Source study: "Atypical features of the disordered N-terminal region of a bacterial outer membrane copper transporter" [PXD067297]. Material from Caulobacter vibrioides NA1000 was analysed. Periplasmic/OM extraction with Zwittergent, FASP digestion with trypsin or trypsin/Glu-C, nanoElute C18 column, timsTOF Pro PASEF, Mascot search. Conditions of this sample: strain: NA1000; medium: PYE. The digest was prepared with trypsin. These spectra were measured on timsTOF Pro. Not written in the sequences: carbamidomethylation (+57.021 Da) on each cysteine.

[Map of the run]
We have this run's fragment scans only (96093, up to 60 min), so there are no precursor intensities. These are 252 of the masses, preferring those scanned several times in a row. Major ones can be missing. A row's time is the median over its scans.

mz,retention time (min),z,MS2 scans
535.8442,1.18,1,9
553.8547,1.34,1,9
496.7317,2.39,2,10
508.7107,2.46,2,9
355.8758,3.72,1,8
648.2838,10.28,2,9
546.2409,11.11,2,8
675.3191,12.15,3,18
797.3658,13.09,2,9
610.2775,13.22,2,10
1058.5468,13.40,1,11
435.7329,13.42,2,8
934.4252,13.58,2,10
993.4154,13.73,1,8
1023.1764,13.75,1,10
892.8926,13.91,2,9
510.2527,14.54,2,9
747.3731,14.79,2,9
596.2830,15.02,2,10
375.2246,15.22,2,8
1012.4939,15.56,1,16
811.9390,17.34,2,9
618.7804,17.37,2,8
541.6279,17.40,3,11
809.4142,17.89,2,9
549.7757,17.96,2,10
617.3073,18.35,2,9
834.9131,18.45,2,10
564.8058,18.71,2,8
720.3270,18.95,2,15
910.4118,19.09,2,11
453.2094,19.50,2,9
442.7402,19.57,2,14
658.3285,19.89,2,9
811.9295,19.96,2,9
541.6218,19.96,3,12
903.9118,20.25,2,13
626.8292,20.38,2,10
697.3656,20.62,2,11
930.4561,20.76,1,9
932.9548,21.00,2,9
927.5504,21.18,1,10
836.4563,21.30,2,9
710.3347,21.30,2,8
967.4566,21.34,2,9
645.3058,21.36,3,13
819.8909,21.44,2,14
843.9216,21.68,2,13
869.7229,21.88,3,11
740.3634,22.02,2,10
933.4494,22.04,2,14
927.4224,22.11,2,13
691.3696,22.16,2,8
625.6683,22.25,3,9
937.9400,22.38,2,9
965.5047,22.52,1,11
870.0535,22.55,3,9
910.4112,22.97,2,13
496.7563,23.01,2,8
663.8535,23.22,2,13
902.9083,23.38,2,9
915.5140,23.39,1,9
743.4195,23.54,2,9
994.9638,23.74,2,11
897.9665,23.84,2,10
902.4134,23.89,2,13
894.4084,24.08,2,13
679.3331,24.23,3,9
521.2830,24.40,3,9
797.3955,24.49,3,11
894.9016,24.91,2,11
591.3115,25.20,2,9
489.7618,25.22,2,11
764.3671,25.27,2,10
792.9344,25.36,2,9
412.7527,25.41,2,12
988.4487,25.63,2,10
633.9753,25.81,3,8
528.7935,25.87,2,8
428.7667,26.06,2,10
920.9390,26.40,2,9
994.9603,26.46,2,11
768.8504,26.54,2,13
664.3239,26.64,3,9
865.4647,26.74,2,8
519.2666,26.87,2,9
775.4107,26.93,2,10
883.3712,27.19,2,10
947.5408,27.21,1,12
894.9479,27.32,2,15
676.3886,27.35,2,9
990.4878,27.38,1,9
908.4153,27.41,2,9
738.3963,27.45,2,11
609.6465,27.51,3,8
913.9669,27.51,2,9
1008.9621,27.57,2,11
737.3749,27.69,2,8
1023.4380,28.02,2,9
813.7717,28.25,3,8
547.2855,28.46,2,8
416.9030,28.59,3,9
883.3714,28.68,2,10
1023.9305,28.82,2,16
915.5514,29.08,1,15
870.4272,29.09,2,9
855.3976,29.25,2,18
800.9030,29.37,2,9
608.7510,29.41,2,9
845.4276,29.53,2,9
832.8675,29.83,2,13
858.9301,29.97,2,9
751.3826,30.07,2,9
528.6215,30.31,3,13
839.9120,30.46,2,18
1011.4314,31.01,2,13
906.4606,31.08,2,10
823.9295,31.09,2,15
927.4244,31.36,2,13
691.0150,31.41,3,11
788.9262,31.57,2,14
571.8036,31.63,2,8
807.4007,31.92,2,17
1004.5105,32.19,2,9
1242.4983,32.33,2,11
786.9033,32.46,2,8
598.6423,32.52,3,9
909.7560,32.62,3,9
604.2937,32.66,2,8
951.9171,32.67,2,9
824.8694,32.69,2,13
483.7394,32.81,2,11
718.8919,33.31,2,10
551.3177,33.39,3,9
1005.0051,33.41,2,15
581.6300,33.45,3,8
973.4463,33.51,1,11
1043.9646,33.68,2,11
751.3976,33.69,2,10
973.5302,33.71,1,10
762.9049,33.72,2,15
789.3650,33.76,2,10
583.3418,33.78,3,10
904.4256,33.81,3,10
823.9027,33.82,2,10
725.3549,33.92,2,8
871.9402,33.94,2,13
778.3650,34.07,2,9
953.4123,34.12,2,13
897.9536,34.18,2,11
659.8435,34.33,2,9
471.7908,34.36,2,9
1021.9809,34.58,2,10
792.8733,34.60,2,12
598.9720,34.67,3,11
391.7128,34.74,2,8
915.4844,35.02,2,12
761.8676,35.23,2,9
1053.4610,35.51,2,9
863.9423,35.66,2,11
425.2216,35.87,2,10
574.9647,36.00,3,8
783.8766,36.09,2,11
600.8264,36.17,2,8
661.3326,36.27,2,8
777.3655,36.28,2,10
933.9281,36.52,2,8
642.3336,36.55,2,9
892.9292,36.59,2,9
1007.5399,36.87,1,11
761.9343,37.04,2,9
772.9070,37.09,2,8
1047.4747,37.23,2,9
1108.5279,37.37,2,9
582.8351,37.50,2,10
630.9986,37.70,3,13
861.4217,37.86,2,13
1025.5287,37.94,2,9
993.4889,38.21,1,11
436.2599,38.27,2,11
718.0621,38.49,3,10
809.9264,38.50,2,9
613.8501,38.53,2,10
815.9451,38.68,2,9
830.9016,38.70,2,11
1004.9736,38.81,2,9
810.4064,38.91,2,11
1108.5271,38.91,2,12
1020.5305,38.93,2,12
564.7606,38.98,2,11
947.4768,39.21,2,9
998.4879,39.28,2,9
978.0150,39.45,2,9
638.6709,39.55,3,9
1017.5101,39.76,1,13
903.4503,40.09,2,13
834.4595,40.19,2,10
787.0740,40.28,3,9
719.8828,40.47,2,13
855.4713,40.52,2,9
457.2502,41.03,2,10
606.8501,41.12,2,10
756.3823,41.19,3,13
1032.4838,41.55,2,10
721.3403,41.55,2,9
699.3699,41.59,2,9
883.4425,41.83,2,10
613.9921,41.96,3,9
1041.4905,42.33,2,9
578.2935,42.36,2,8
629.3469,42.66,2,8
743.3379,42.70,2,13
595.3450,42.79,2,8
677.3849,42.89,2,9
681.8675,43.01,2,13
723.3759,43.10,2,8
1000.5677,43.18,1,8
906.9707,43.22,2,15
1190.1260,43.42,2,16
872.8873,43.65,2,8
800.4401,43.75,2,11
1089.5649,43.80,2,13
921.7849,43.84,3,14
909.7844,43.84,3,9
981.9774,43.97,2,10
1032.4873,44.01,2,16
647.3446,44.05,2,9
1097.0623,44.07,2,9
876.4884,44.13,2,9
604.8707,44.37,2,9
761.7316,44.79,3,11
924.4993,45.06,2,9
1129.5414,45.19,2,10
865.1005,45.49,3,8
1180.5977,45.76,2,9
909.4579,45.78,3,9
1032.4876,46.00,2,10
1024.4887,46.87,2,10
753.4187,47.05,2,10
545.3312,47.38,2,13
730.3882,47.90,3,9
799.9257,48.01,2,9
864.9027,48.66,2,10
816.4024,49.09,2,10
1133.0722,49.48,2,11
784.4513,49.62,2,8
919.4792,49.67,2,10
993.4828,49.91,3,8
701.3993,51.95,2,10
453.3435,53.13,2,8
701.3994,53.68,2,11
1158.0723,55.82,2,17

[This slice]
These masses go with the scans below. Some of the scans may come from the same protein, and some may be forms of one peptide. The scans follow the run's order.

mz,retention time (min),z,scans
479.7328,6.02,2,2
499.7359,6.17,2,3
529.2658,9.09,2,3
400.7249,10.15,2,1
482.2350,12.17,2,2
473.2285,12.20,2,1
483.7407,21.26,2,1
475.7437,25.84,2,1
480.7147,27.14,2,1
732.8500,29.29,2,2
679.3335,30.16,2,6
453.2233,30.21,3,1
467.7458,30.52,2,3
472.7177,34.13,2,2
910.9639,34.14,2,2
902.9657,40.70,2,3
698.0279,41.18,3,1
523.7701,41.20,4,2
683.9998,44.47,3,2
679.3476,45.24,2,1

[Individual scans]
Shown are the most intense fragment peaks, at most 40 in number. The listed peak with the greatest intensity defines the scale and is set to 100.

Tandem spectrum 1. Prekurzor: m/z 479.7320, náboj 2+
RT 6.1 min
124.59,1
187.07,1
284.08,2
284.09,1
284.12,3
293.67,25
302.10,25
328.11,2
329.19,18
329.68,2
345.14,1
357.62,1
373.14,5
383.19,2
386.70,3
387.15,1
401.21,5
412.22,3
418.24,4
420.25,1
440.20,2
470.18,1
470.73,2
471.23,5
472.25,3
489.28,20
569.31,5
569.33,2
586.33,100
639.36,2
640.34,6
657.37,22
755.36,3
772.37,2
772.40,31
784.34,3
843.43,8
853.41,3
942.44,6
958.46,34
Fragment ions:
* 418.24 = y(3)
* 489.28 = y(4)
* 586.33 = y(5)
* 293.67 = y(5) 2+
* 657.37 = y(6)
* 329.19 = y(6) 2+
* 772.40 = y(7)
* 386.70 = y(7) 2+
* 843.43 = y(8)
* 302.10 = b(3)
* 373.14 = b(4)
* 470.18 = b(5)
* 784.34 = b(8)
* 401.21 = y(3)-NH3
* 472.25 = y(4)-NH3
* 569.31 = y(5)-NH3
* 639.36 = y(6)-H2O
* 640.34 = y(6)-NH3
* 755.36 = y(7)-NH3
* 284.09 = b(3)-H2O
* 345.14 = a(4)
* 470.73 = precursor-H2O 2+
* 471.23 = precursor-NH3 2+
* 958.46 = precursor
* 284.12 = internal DAP
* 412.22 = internal PAKD
Proposed peptide: DADAPAKDR
Certainty: 0.99
Other contenders: none found

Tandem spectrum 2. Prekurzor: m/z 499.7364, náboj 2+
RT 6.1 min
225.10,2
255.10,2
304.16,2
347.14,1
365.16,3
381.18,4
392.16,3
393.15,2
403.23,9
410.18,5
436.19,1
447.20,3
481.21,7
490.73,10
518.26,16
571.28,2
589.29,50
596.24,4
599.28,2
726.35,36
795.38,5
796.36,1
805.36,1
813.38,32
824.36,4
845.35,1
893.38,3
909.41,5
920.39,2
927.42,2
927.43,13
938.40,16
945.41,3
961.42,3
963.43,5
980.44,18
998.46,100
Fragment ions:
* 304.16 = y(2)
* 403.23 = y(3)
* 518.26 = y(4)
* 589.29 = y(5)
* 726.35 = y(6)
* 813.38 = y(7)
* 927.43 = y(8)
* 410.18 = b(4)
* 481.21 = b(5)
* 596.24 = b(6)
* 824.36 = b(8)
* 571.28 = y(5)-H2O
* 795.38 = y(7)-H2O
* 796.36 = y(7)-NH3
* 392.16 = b(4)-H2O
* 393.15 = b(4)-NH3
* 490.73 = precursor-H2O 2+
* 998.46 = precursor
* 225.10 = internal SH
Proposed peptide: ANSHADVER
Certainty: 0.99
Other contenders: none found

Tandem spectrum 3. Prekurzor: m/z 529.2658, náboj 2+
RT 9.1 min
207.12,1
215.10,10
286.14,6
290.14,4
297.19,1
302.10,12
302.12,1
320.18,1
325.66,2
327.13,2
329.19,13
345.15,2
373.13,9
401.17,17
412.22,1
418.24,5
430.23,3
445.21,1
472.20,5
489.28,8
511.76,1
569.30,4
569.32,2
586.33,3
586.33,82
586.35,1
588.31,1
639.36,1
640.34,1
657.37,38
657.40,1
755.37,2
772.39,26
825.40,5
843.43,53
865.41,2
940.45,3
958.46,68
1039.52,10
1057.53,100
Against scan 1, the neutral mass is about 99.07 Da heavier. Shared peaks include that scan's y(3), y(4), y(5), y(6), y(6) 2+, y(7) and y(8). Moved by the same mass: that scan's b(3) to 401.17 (b(4) here), b(4) to 472.20 (b(5) here).
Fragment ions:
* 290.14 = y(2)
* 418.24 = y(3)
* 489.28 = y(4)
* 586.33 = y(5)
* 657.37 = y(6)
* 329.19 = y(6) 2+
* 772.39 = y(7)
* 843.43 = y(8)
* 958.46 = y(9)
* 286.14 = b(3)
* 401.17 = b(4)
* 472.20 = b(5)
* 569.30 = y(5)-NH3
* 639.36 = y(6)-H2O
* 640.34 = y(6)-NH3
* 320.18 = y(6)-H2O 2+
* 755.37 = y(7)-NH3
* 940.45 = y(9)-H2O
* 865.41 = b(9)-H2O
* 1057.53 = precursor
* 297.19 = internal PAK
* 302.10 = internal DAD
* 373.13 = internal DADA
* 412.22 = internal PAKD
Proposed peptide: VDADAPAKDR
Certainty: 0.99
Other contenders: none found

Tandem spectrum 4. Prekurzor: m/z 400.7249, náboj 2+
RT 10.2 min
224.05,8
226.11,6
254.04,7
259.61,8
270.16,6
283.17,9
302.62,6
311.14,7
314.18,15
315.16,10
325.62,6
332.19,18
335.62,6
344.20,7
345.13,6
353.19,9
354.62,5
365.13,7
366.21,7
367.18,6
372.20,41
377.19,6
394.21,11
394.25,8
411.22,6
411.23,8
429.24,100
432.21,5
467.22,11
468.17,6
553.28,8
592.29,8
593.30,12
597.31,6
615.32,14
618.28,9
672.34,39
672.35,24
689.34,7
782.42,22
Fragment ions:
* 332.19 = y(3)
* 429.24 = y(4)
* 615.32 = y(5)
* 672.34 = y(6)
* 372.20 = b(3)
* 597.31 = b(5)
* 314.18 = y(3)-H2O
* 315.16 = y(3)-NH3
* 411.23 = y(4)-H2O
* 344.20 = a(3)
Proposed peptide: KGWPQGK
Certainty: 0.99
Other contenders: none found

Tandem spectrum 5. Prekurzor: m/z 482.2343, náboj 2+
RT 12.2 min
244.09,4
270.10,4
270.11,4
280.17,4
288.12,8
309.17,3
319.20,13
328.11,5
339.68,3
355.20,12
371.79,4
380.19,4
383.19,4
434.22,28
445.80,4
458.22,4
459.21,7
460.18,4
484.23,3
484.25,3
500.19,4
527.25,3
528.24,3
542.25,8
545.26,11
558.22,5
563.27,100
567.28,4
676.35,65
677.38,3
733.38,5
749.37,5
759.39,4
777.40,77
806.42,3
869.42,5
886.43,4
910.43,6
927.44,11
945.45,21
Fragment ions:
* 319.20 = y(3)
* 434.22 = y(4)
* 563.27 = y(5)
* 676.35 = y(6)
* 777.40 = y(7)
* 288.12 = b(3)
* 545.26 = y(5)-H2O
* 759.39 = y(7)-H2O
* 380.19 = y(7)-H2O 2+
* 270.11 = b(3)-H2O
* 383.19 = b(4)-H2O
* 459.21 = internal TIED
Proposed peptide: GETIEDTAK
Certainty: 0.99
Other contenders: none found

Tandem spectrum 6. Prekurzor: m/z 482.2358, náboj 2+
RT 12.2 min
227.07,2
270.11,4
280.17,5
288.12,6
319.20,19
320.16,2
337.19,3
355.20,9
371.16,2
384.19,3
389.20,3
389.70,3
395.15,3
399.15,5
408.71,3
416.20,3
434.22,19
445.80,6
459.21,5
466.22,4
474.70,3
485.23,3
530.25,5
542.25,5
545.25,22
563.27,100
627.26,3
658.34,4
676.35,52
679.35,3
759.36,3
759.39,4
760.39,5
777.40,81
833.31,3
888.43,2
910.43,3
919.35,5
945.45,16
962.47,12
The same precursor as scan 5 and at about the same time. The peaks in common include that scan's b(3), y(3), y(4), y(5), y(6) and y(7).
Fragment ions:
* 319.20 = y(3)
* 434.22 = y(4)
* 563.27 = y(5)
* 676.35 = y(6)
* 777.40 = y(7)
* 389.20 = y(7) 2+
* 288.12 = b(3)
* 530.25 = b(5)
* 545.25 = y(5)-H2O
* 658.34 = y(6)-H2O
* 759.39 = y(7)-H2O
* 888.43 = y(8)-H2O
* 270.11 = b(3)-H2O
* 627.26 = b(6)-H2O
* 459.21 = internal TIED
Proposed peptide: GETIEDTAK
Certainty: 0.99
Other contenders: none found

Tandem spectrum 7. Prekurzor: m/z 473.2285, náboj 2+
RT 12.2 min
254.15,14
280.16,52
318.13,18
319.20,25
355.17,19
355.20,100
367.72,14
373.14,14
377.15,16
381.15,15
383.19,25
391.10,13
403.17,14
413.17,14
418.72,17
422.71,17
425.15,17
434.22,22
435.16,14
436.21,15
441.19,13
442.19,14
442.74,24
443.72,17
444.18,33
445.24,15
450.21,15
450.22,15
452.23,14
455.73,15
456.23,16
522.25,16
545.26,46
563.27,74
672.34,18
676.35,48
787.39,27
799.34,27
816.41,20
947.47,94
Fragment ions:
* 319.20 = y(3)
* 434.22 = y(4)
* 563.27 = y(5)
* 676.35 = y(6)
* 383.19 = b(4)
* 799.34 = b(8)
* 545.26 = y(5)-H2O
* 436.21 = y(8)-NH3 2+
* 355.20 = a(4)
Proposed peptide: GET[Dehydrated]IEDTAK
Certainty: 0.45
Other contenders: GE[Dehydrated]TIEDTAK - 0.40
Localization is not certain.

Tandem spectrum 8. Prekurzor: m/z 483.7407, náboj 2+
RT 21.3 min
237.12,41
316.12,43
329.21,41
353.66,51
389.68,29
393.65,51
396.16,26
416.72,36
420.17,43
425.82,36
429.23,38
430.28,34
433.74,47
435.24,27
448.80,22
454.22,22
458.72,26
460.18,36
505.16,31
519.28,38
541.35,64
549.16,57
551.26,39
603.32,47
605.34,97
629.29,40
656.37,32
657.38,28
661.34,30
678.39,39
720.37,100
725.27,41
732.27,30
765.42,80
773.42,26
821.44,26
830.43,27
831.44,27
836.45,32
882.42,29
Fragment ions:
* 435.24 = y(3)
* 605.34 = y(5)
* 720.37 = y(6)
* 541.35 = y(5)-CH4SO
* 656.37 = y(6)-CH4SO
Proposed peptide: M[Oxidation]VDAVM[Oxidation]IR
Certainty: 0.90
Other contenders: none found

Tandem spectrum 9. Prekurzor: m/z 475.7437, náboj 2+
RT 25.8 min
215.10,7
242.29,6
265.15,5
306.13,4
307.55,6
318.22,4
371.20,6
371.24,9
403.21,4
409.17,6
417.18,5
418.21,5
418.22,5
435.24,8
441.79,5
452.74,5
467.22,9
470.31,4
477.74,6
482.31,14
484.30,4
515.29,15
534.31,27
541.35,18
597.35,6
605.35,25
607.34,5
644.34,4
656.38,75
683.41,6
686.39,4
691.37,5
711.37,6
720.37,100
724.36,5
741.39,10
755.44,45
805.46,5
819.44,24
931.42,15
Relative to scan 8, the neutral mass is about 15.99 Da lighter. Recurring here: that scan's y(3), y(5) and y(6).
Fragment ions:
* 435.24 = y(3)
* 534.31 = y(4)
* 605.35 = y(5)
* 720.37 = y(6)
* 819.44 = y(7)
* 417.18 = b(4)
* 371.24 = y(3)-CH4SO
* 418.21 = y(3)-NH3
* 541.35 = y(5)-CH4SO
* 656.38 = y(6)-CH4SO
* 755.44 = y(7)-CH4SO
Proposed peptide: MVDAVM[Oxidation]IR
Certainty: 0.99
Other contenders: none found

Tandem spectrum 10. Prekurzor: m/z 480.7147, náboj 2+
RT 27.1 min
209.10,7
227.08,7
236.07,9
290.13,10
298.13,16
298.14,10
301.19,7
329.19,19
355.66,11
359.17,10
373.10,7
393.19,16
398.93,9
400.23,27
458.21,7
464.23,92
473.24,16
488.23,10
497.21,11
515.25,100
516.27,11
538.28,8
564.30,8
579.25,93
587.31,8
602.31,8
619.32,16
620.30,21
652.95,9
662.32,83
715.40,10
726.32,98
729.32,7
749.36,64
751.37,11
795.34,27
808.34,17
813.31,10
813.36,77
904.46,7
Fragment ions:
* 393.19 = y(3)
* 464.23 = y(4)
* 579.25 = y(5)
* 290.13 = y(5) 2+
* 726.32 = y(6)
* 813.36 = y(7)
* 497.21 = b(4)
* 329.19 = y(3)-CH4SO
* 400.23 = y(4)-CH4SO
* 515.25 = y(5)-CH4SO
* 662.32 = y(6)-CH4SO
* 749.36 = y(7)-CH4SO
* 795.34 = y(7)-H2O
Proposed peptide: FSFDAAM[Oxidation]R
Certainty: 0.99
Other contenders: none found

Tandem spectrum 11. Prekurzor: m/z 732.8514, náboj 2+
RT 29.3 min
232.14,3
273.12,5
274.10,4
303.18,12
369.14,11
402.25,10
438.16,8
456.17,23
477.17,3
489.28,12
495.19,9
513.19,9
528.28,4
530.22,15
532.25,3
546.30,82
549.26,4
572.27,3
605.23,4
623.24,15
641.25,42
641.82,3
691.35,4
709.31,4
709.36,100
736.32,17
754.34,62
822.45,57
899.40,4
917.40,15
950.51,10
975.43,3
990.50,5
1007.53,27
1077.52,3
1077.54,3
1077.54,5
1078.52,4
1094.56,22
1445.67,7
Fragment ions: none made
Proposed peptide: unidentified

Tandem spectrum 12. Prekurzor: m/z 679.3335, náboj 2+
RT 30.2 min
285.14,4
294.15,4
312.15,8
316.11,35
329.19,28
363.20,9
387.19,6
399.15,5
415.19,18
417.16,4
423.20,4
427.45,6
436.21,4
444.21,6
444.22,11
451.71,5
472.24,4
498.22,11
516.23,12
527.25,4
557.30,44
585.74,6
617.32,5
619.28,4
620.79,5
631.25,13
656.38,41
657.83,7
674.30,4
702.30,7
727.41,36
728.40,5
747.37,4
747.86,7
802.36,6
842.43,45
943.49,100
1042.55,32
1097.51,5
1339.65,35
Fragment ions:
* 329.19 = y(3)
* 444.22 = y(4)
* 557.30 = y(5)
* 656.38 = y(6)
* 727.41 = y(7)
* 842.43 = y(8)
* 943.49 = y(9)
* 472.24 = y(9) 2+
* 1042.55 = y(10)
* 316.11 = b(3)
* 415.19 = b(4)
* 516.23 = b(5)
* 631.25 = b(6)
* 702.30 = b(7)
* 498.22 = b(5)-H2O
* 387.19 = a(4)
* 674.30 = a(7)
Proposed peptide: GEEVTDAVLDGPR
Certainty: 0.99
Other contenders: none found

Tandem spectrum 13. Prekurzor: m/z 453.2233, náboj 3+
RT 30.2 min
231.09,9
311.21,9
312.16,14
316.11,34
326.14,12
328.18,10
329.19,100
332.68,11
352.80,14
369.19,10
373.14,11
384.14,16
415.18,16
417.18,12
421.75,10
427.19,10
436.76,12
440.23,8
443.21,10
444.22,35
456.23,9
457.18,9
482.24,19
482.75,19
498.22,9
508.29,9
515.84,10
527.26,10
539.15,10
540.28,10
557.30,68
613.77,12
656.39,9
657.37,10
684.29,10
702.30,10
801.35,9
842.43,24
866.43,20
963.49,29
Same neutral mass as scan 12, at another charge and at about the same time. Recurring here: scan 12's b(3), b(4), b(7), y(3), y(4), y(5) and y(8).
Fragment ions:
* 329.19 = y(3)
* 444.22 = y(4)
* 557.30 = y(5)
* 842.43 = y(8)
* 316.11 = b(3)
* 415.18 = b(4)
* 702.30 = b(7)
* 801.35 = b(8)
* 312.16 = y(3)-NH3
* 427.19 = y(4)-NH3
* 540.28 = y(5)-NH3
* 498.22 = b(5)-H2O
* 684.29 = b(7)-H2O
Proposed peptide: GEEVTDAVLDGPR
Certainty: 0.99
Other contenders: none found

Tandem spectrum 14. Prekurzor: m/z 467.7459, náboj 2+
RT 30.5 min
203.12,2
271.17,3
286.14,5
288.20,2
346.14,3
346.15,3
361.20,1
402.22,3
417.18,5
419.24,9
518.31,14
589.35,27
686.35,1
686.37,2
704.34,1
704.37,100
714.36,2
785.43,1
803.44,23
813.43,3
Compared with scan 9, the neutral mass is about 16.00 Da lighter. Shared peaks include that scan's b(4). Shifted by that mass: scan 9's y(3) to 419.24, y(4) to 518.31, y(5) to 589.35, y(6) to 704.37, y(7) to 803.44.
Fragment ions:
* 288.20 = y(2)
* 419.24 = y(3)
* 518.31 = y(4)
* 589.35 = y(5)
* 704.37 = y(6)
* 803.44 = y(7)
* 402.22 = y(7) 2+
* 346.14 = b(3)
* 417.18 = b(4)
* 271.17 = y(2)-NH3
* 686.37 = y(6)-H2O
* 785.43 = y(7)-H2O
* 203.12 = a(2)
* 286.14 = internal VDA
Proposed peptide: MVDAVMIR
Certainty: 0.99
Other contenders: none found

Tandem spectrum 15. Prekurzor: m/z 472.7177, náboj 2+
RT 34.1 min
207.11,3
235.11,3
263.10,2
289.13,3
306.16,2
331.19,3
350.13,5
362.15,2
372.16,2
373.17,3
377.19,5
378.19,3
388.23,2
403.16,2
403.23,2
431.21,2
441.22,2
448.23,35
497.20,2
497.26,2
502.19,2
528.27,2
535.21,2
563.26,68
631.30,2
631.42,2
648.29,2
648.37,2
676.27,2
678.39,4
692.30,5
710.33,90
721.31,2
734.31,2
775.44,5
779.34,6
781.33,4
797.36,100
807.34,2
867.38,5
Against scan 10, this peptide measures about 15.99 Da lighter. Recurring here: that scan's b(4). Moved by the same mass: that scan's y(3) to 377.19, y(4) to 448.23, y(5) to 563.26, y(6) to 710.33, y(7) to 797.36.
Fragment ions:
* 306.16 = y(2)
* 377.19 = y(3)
* 448.23 = y(4)
* 563.26 = y(5)
* 710.33 = y(6)
* 797.36 = y(7)
* 235.11 = b(2)
* 497.20 = b(4)
* 289.13 = y(2)-NH3
* 431.21 = y(4)-NH3
* 779.34 = y(7)-H2O
* 207.11 = a(2)
* 263.10 = internal FD
* 350.13 = internal SFD
Proposed peptide: FSFDAAMR
Certainty: 0.99
Other contenders: none found

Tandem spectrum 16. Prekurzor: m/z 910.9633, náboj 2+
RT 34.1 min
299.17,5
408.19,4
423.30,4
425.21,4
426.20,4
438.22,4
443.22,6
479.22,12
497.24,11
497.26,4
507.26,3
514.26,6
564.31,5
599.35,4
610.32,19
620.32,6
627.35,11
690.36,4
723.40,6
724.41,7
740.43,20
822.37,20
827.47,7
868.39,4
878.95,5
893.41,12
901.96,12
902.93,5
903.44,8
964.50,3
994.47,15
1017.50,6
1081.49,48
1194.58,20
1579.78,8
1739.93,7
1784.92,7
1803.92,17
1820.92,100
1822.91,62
Fragment ions:
* 620.32 = y(5)
* 822.37 = y(7)
* 893.41 = y(8)
* 994.47 = y(9)
* 1081.49 = y(10)
* 1194.58 = y(11)
* 1579.78 = y(16)
* 299.17 = b(3)
* 443.22 = b(5)
* 514.26 = b(6)
* 627.35 = b(7)
* 740.43 = b(8)
* 827.47 = b(9)
* 425.21 = b(5)-H2O
* 426.20 = b(5)-NH3
* 497.24 = b(6)-NH3
* 610.32 = b(7)-NH3
* 723.40 = b(8)-NH3
* 901.96 = precursor-H2O 2+
* 1820.92 = precursor
Proposed peptide: QLGGSAIISTASDM[Oxidation]QLGR
Certainty: 0.99
Other contenders: none found

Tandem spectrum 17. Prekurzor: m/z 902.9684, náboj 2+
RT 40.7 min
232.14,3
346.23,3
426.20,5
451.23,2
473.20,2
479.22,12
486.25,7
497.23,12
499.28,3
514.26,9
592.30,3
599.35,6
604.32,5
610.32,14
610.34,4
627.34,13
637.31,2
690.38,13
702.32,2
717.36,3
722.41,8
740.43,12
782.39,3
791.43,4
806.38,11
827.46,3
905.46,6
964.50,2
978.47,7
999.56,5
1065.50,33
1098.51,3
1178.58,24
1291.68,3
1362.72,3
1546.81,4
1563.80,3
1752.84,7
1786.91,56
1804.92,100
Compared with scan 16, the neutral mass is about 15.99 Da lighter. The peaks in common include that scan's b(6), b(7), b(8) and b(9). Moved by the same mass: that scan's y(5) to 604.32, y(7) to 806.38, y(9) to 978.47, y(10) to 1065.50, y(11) to 1178.58.
Fragment ions:
* 232.14 = y(2)
* 604.32 = y(5)
* 806.38 = y(7)
* 978.47 = y(9)
* 1065.50 = y(10)
* 1178.58 = y(11)
* 1291.68 = y(12)
* 1362.72 = y(13)
* 1563.80 = y(16)
* 782.39 = y(16) 2+
* 514.26 = b(6)
* 627.34 = b(7)
* 740.43 = b(8)
* 827.46 = b(9)
* 999.56 = b(11)
* 702.32 = y(6)-NH3
* 426.20 = b(5)-NH3
* 497.23 = b(6)-NH3
* 610.32 = b(7)-NH3
* 722.41 = b(8)-H2O
* 1804.92 = precursor
Proposed peptide: QLGGSAIISTASDMQLGR
Certainty: 0.99
Other contenders: none found
Likely also present: GSDLLSEQGQTPLFDAK, charge 2, m/z 903.45; its peaks: b(5) 486.25, y(6) 690.38, y(7) 791.43, y(14) 1546.81

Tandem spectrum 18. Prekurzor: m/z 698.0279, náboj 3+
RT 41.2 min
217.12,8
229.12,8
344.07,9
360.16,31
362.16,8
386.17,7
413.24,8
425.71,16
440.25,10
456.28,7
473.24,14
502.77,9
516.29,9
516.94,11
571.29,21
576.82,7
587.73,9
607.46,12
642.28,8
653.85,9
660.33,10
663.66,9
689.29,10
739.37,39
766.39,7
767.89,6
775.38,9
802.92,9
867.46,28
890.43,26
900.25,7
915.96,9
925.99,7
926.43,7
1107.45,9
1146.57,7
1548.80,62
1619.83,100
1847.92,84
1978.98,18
Fragment ions:
* 890.43 = y(7)
* 653.85 = y(11) 2+
* 739.37 = y(13) 2+
* 1548.80 = y(14)
* 1619.83 = y(15)
* 1847.92 = y(17)
* 1978.98 = y(18)
* 660.33 = y(18) 3+
* 360.16 = b(3)
* 473.24 = b(4)
* 766.39 = y(14)-NH3 2+
* 915.96 = y(17)-NH3 2+
* 229.12 = internal DL
Proposed peptide: LMDLAAGNGVFLHCLPAHR
Certainty: 0.90
Other contenders: none found

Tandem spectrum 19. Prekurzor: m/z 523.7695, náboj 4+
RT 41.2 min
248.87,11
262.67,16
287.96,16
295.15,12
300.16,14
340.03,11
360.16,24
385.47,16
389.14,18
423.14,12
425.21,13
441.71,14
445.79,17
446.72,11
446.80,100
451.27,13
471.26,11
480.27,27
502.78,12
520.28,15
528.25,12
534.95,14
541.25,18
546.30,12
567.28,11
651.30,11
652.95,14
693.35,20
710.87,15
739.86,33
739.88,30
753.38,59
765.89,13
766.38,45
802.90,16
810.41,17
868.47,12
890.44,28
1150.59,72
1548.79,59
The same neutral mass as scan 18, at another charge and at about the same time. Shared peaks include that scan's b(3), y(7) and y(14).
Fragment ions:
* 480.27 = y(4)
* 753.38 = y(6)
* 890.44 = y(7)
* 1150.59 = y(9)
* 710.87 = y(12) 2+
* 1548.79 = y(14)
* 810.41 = y(15) 2+
* 360.16 = b(3)
* 295.15 = y(2)-NH3
* 567.28 = y(9)-NH3 2+
* 766.38 = y(14)-NH3 2+
Proposed peptide: LMDLAAGNGVFLHCLPAHR
Certainty: 0.90
Other contenders: none found

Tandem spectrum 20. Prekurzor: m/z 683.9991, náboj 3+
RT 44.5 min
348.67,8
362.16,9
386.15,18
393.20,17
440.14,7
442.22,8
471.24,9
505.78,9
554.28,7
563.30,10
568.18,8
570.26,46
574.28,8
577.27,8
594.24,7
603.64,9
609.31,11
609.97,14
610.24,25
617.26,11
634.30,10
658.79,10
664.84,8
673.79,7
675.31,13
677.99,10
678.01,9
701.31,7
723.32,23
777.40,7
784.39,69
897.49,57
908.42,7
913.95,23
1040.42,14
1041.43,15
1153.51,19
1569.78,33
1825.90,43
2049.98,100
Fragment ions:
* 570.26 = y(4)
* 784.39 = y(6)
* 897.49 = y(7)
* 505.78 = y(8) 2+
* 563.30 = y(9) 2+
* 1825.90 = y(15)
* 610.24 = b(5)
* 723.32 = b(6)
* 362.16 = b(6) 2+
* 1040.42 = b(9)
* 1153.51 = b(10)
* 675.31 = b(12)-H2O 2+
* 677.99 = precursor-H2O 3+
* 2049.98 = precursor
* 386.15 = internal PCQ
* 701.31 = internal PCQIMA
* 1041.43 = b(9) isotope
Proposed peptide: SHPCQIMADILTIEEHR
Certainty: 0.99
Other contenders: none found

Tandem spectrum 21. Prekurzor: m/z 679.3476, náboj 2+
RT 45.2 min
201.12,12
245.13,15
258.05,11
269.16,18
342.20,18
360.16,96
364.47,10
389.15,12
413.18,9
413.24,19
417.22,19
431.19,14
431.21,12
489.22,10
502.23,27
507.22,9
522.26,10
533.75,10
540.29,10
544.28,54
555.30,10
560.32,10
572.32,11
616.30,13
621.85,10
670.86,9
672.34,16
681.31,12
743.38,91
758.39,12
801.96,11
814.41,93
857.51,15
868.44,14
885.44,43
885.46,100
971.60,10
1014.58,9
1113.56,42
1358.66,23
Relative to scan 18, the neutral mass is about 734.38 Da lighter. The peaks in common include scan 18's b(3). Shifted by that mass: scan 18's y(14) to 814.41 (y(8) here), y(15) to 885.46 (y(9) here), y(17) to 1113.56 (y(11) here).
Fragment ions:
* 269.16 = y(2)
* 572.32 = y(5)
* 743.38 = y(7)
* 814.41 = y(8)
* 885.46 = y(9)
* 1113.56 = y(11)
* 245.13 = b(2)
* 360.16 = b(3)
* 544.28 = b(5)
* 672.34 = b(7)
* 868.44 = y(9)-NH3
* 431.19 = internal MDLA
Proposed peptide: LMDLAAGNGVFLH
Certainty: 0.99
Other contenders: none found

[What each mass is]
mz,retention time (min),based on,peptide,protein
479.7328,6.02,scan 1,DADAPAKDR,argF
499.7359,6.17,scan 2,ANSHADVER,argF
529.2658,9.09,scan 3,VDADAPAKDR,argF
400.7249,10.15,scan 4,KGWPQGK,argF
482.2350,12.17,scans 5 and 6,GETIEDTAK,argF
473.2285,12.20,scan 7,GET[Dehydrated]IEDTAK (site uncertain),argF
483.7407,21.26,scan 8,M[Oxidation]VDAVM[Oxidation]IR,argF
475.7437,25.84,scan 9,MVDAVM[Oxidation]IR,argF
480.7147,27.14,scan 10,FSFDAAM[Oxidation]R,argF
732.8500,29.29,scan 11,unlabelled,-
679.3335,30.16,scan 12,GEEVTDAVLDGPR,argF
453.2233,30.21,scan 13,GEEVTDAVLDGPR,argF
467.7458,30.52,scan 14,MVDAVMIR,argF
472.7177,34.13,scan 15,FSFDAAMR,argF
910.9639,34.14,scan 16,QLGGSAIISTASDM[Oxidation]QLGR,argF
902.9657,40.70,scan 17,QLGGSAIISTASDMQLGR,argF
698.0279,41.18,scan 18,LMDLAAGNGVFLHCLPAHR,argF
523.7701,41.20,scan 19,LMDLAAGNGVFLHCLPAHR,argF
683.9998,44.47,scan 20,SHPCQIMADILTIEEHR,argF
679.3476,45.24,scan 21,LMDLAAGNGVFLH,argF

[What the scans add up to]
- Scans 1, 2, 3, 4, 5, 6, 7, 8, 9, 10, 12, 13, 14, 15, 16, 17, 18, 19, 20 and 21: 12 peptides of Ornithine carbamoyltransferase (argF, Q9A653). These scans cover residues 33-49, 64-98, 103-119, 136-152 and 254-285 of its 311 residues.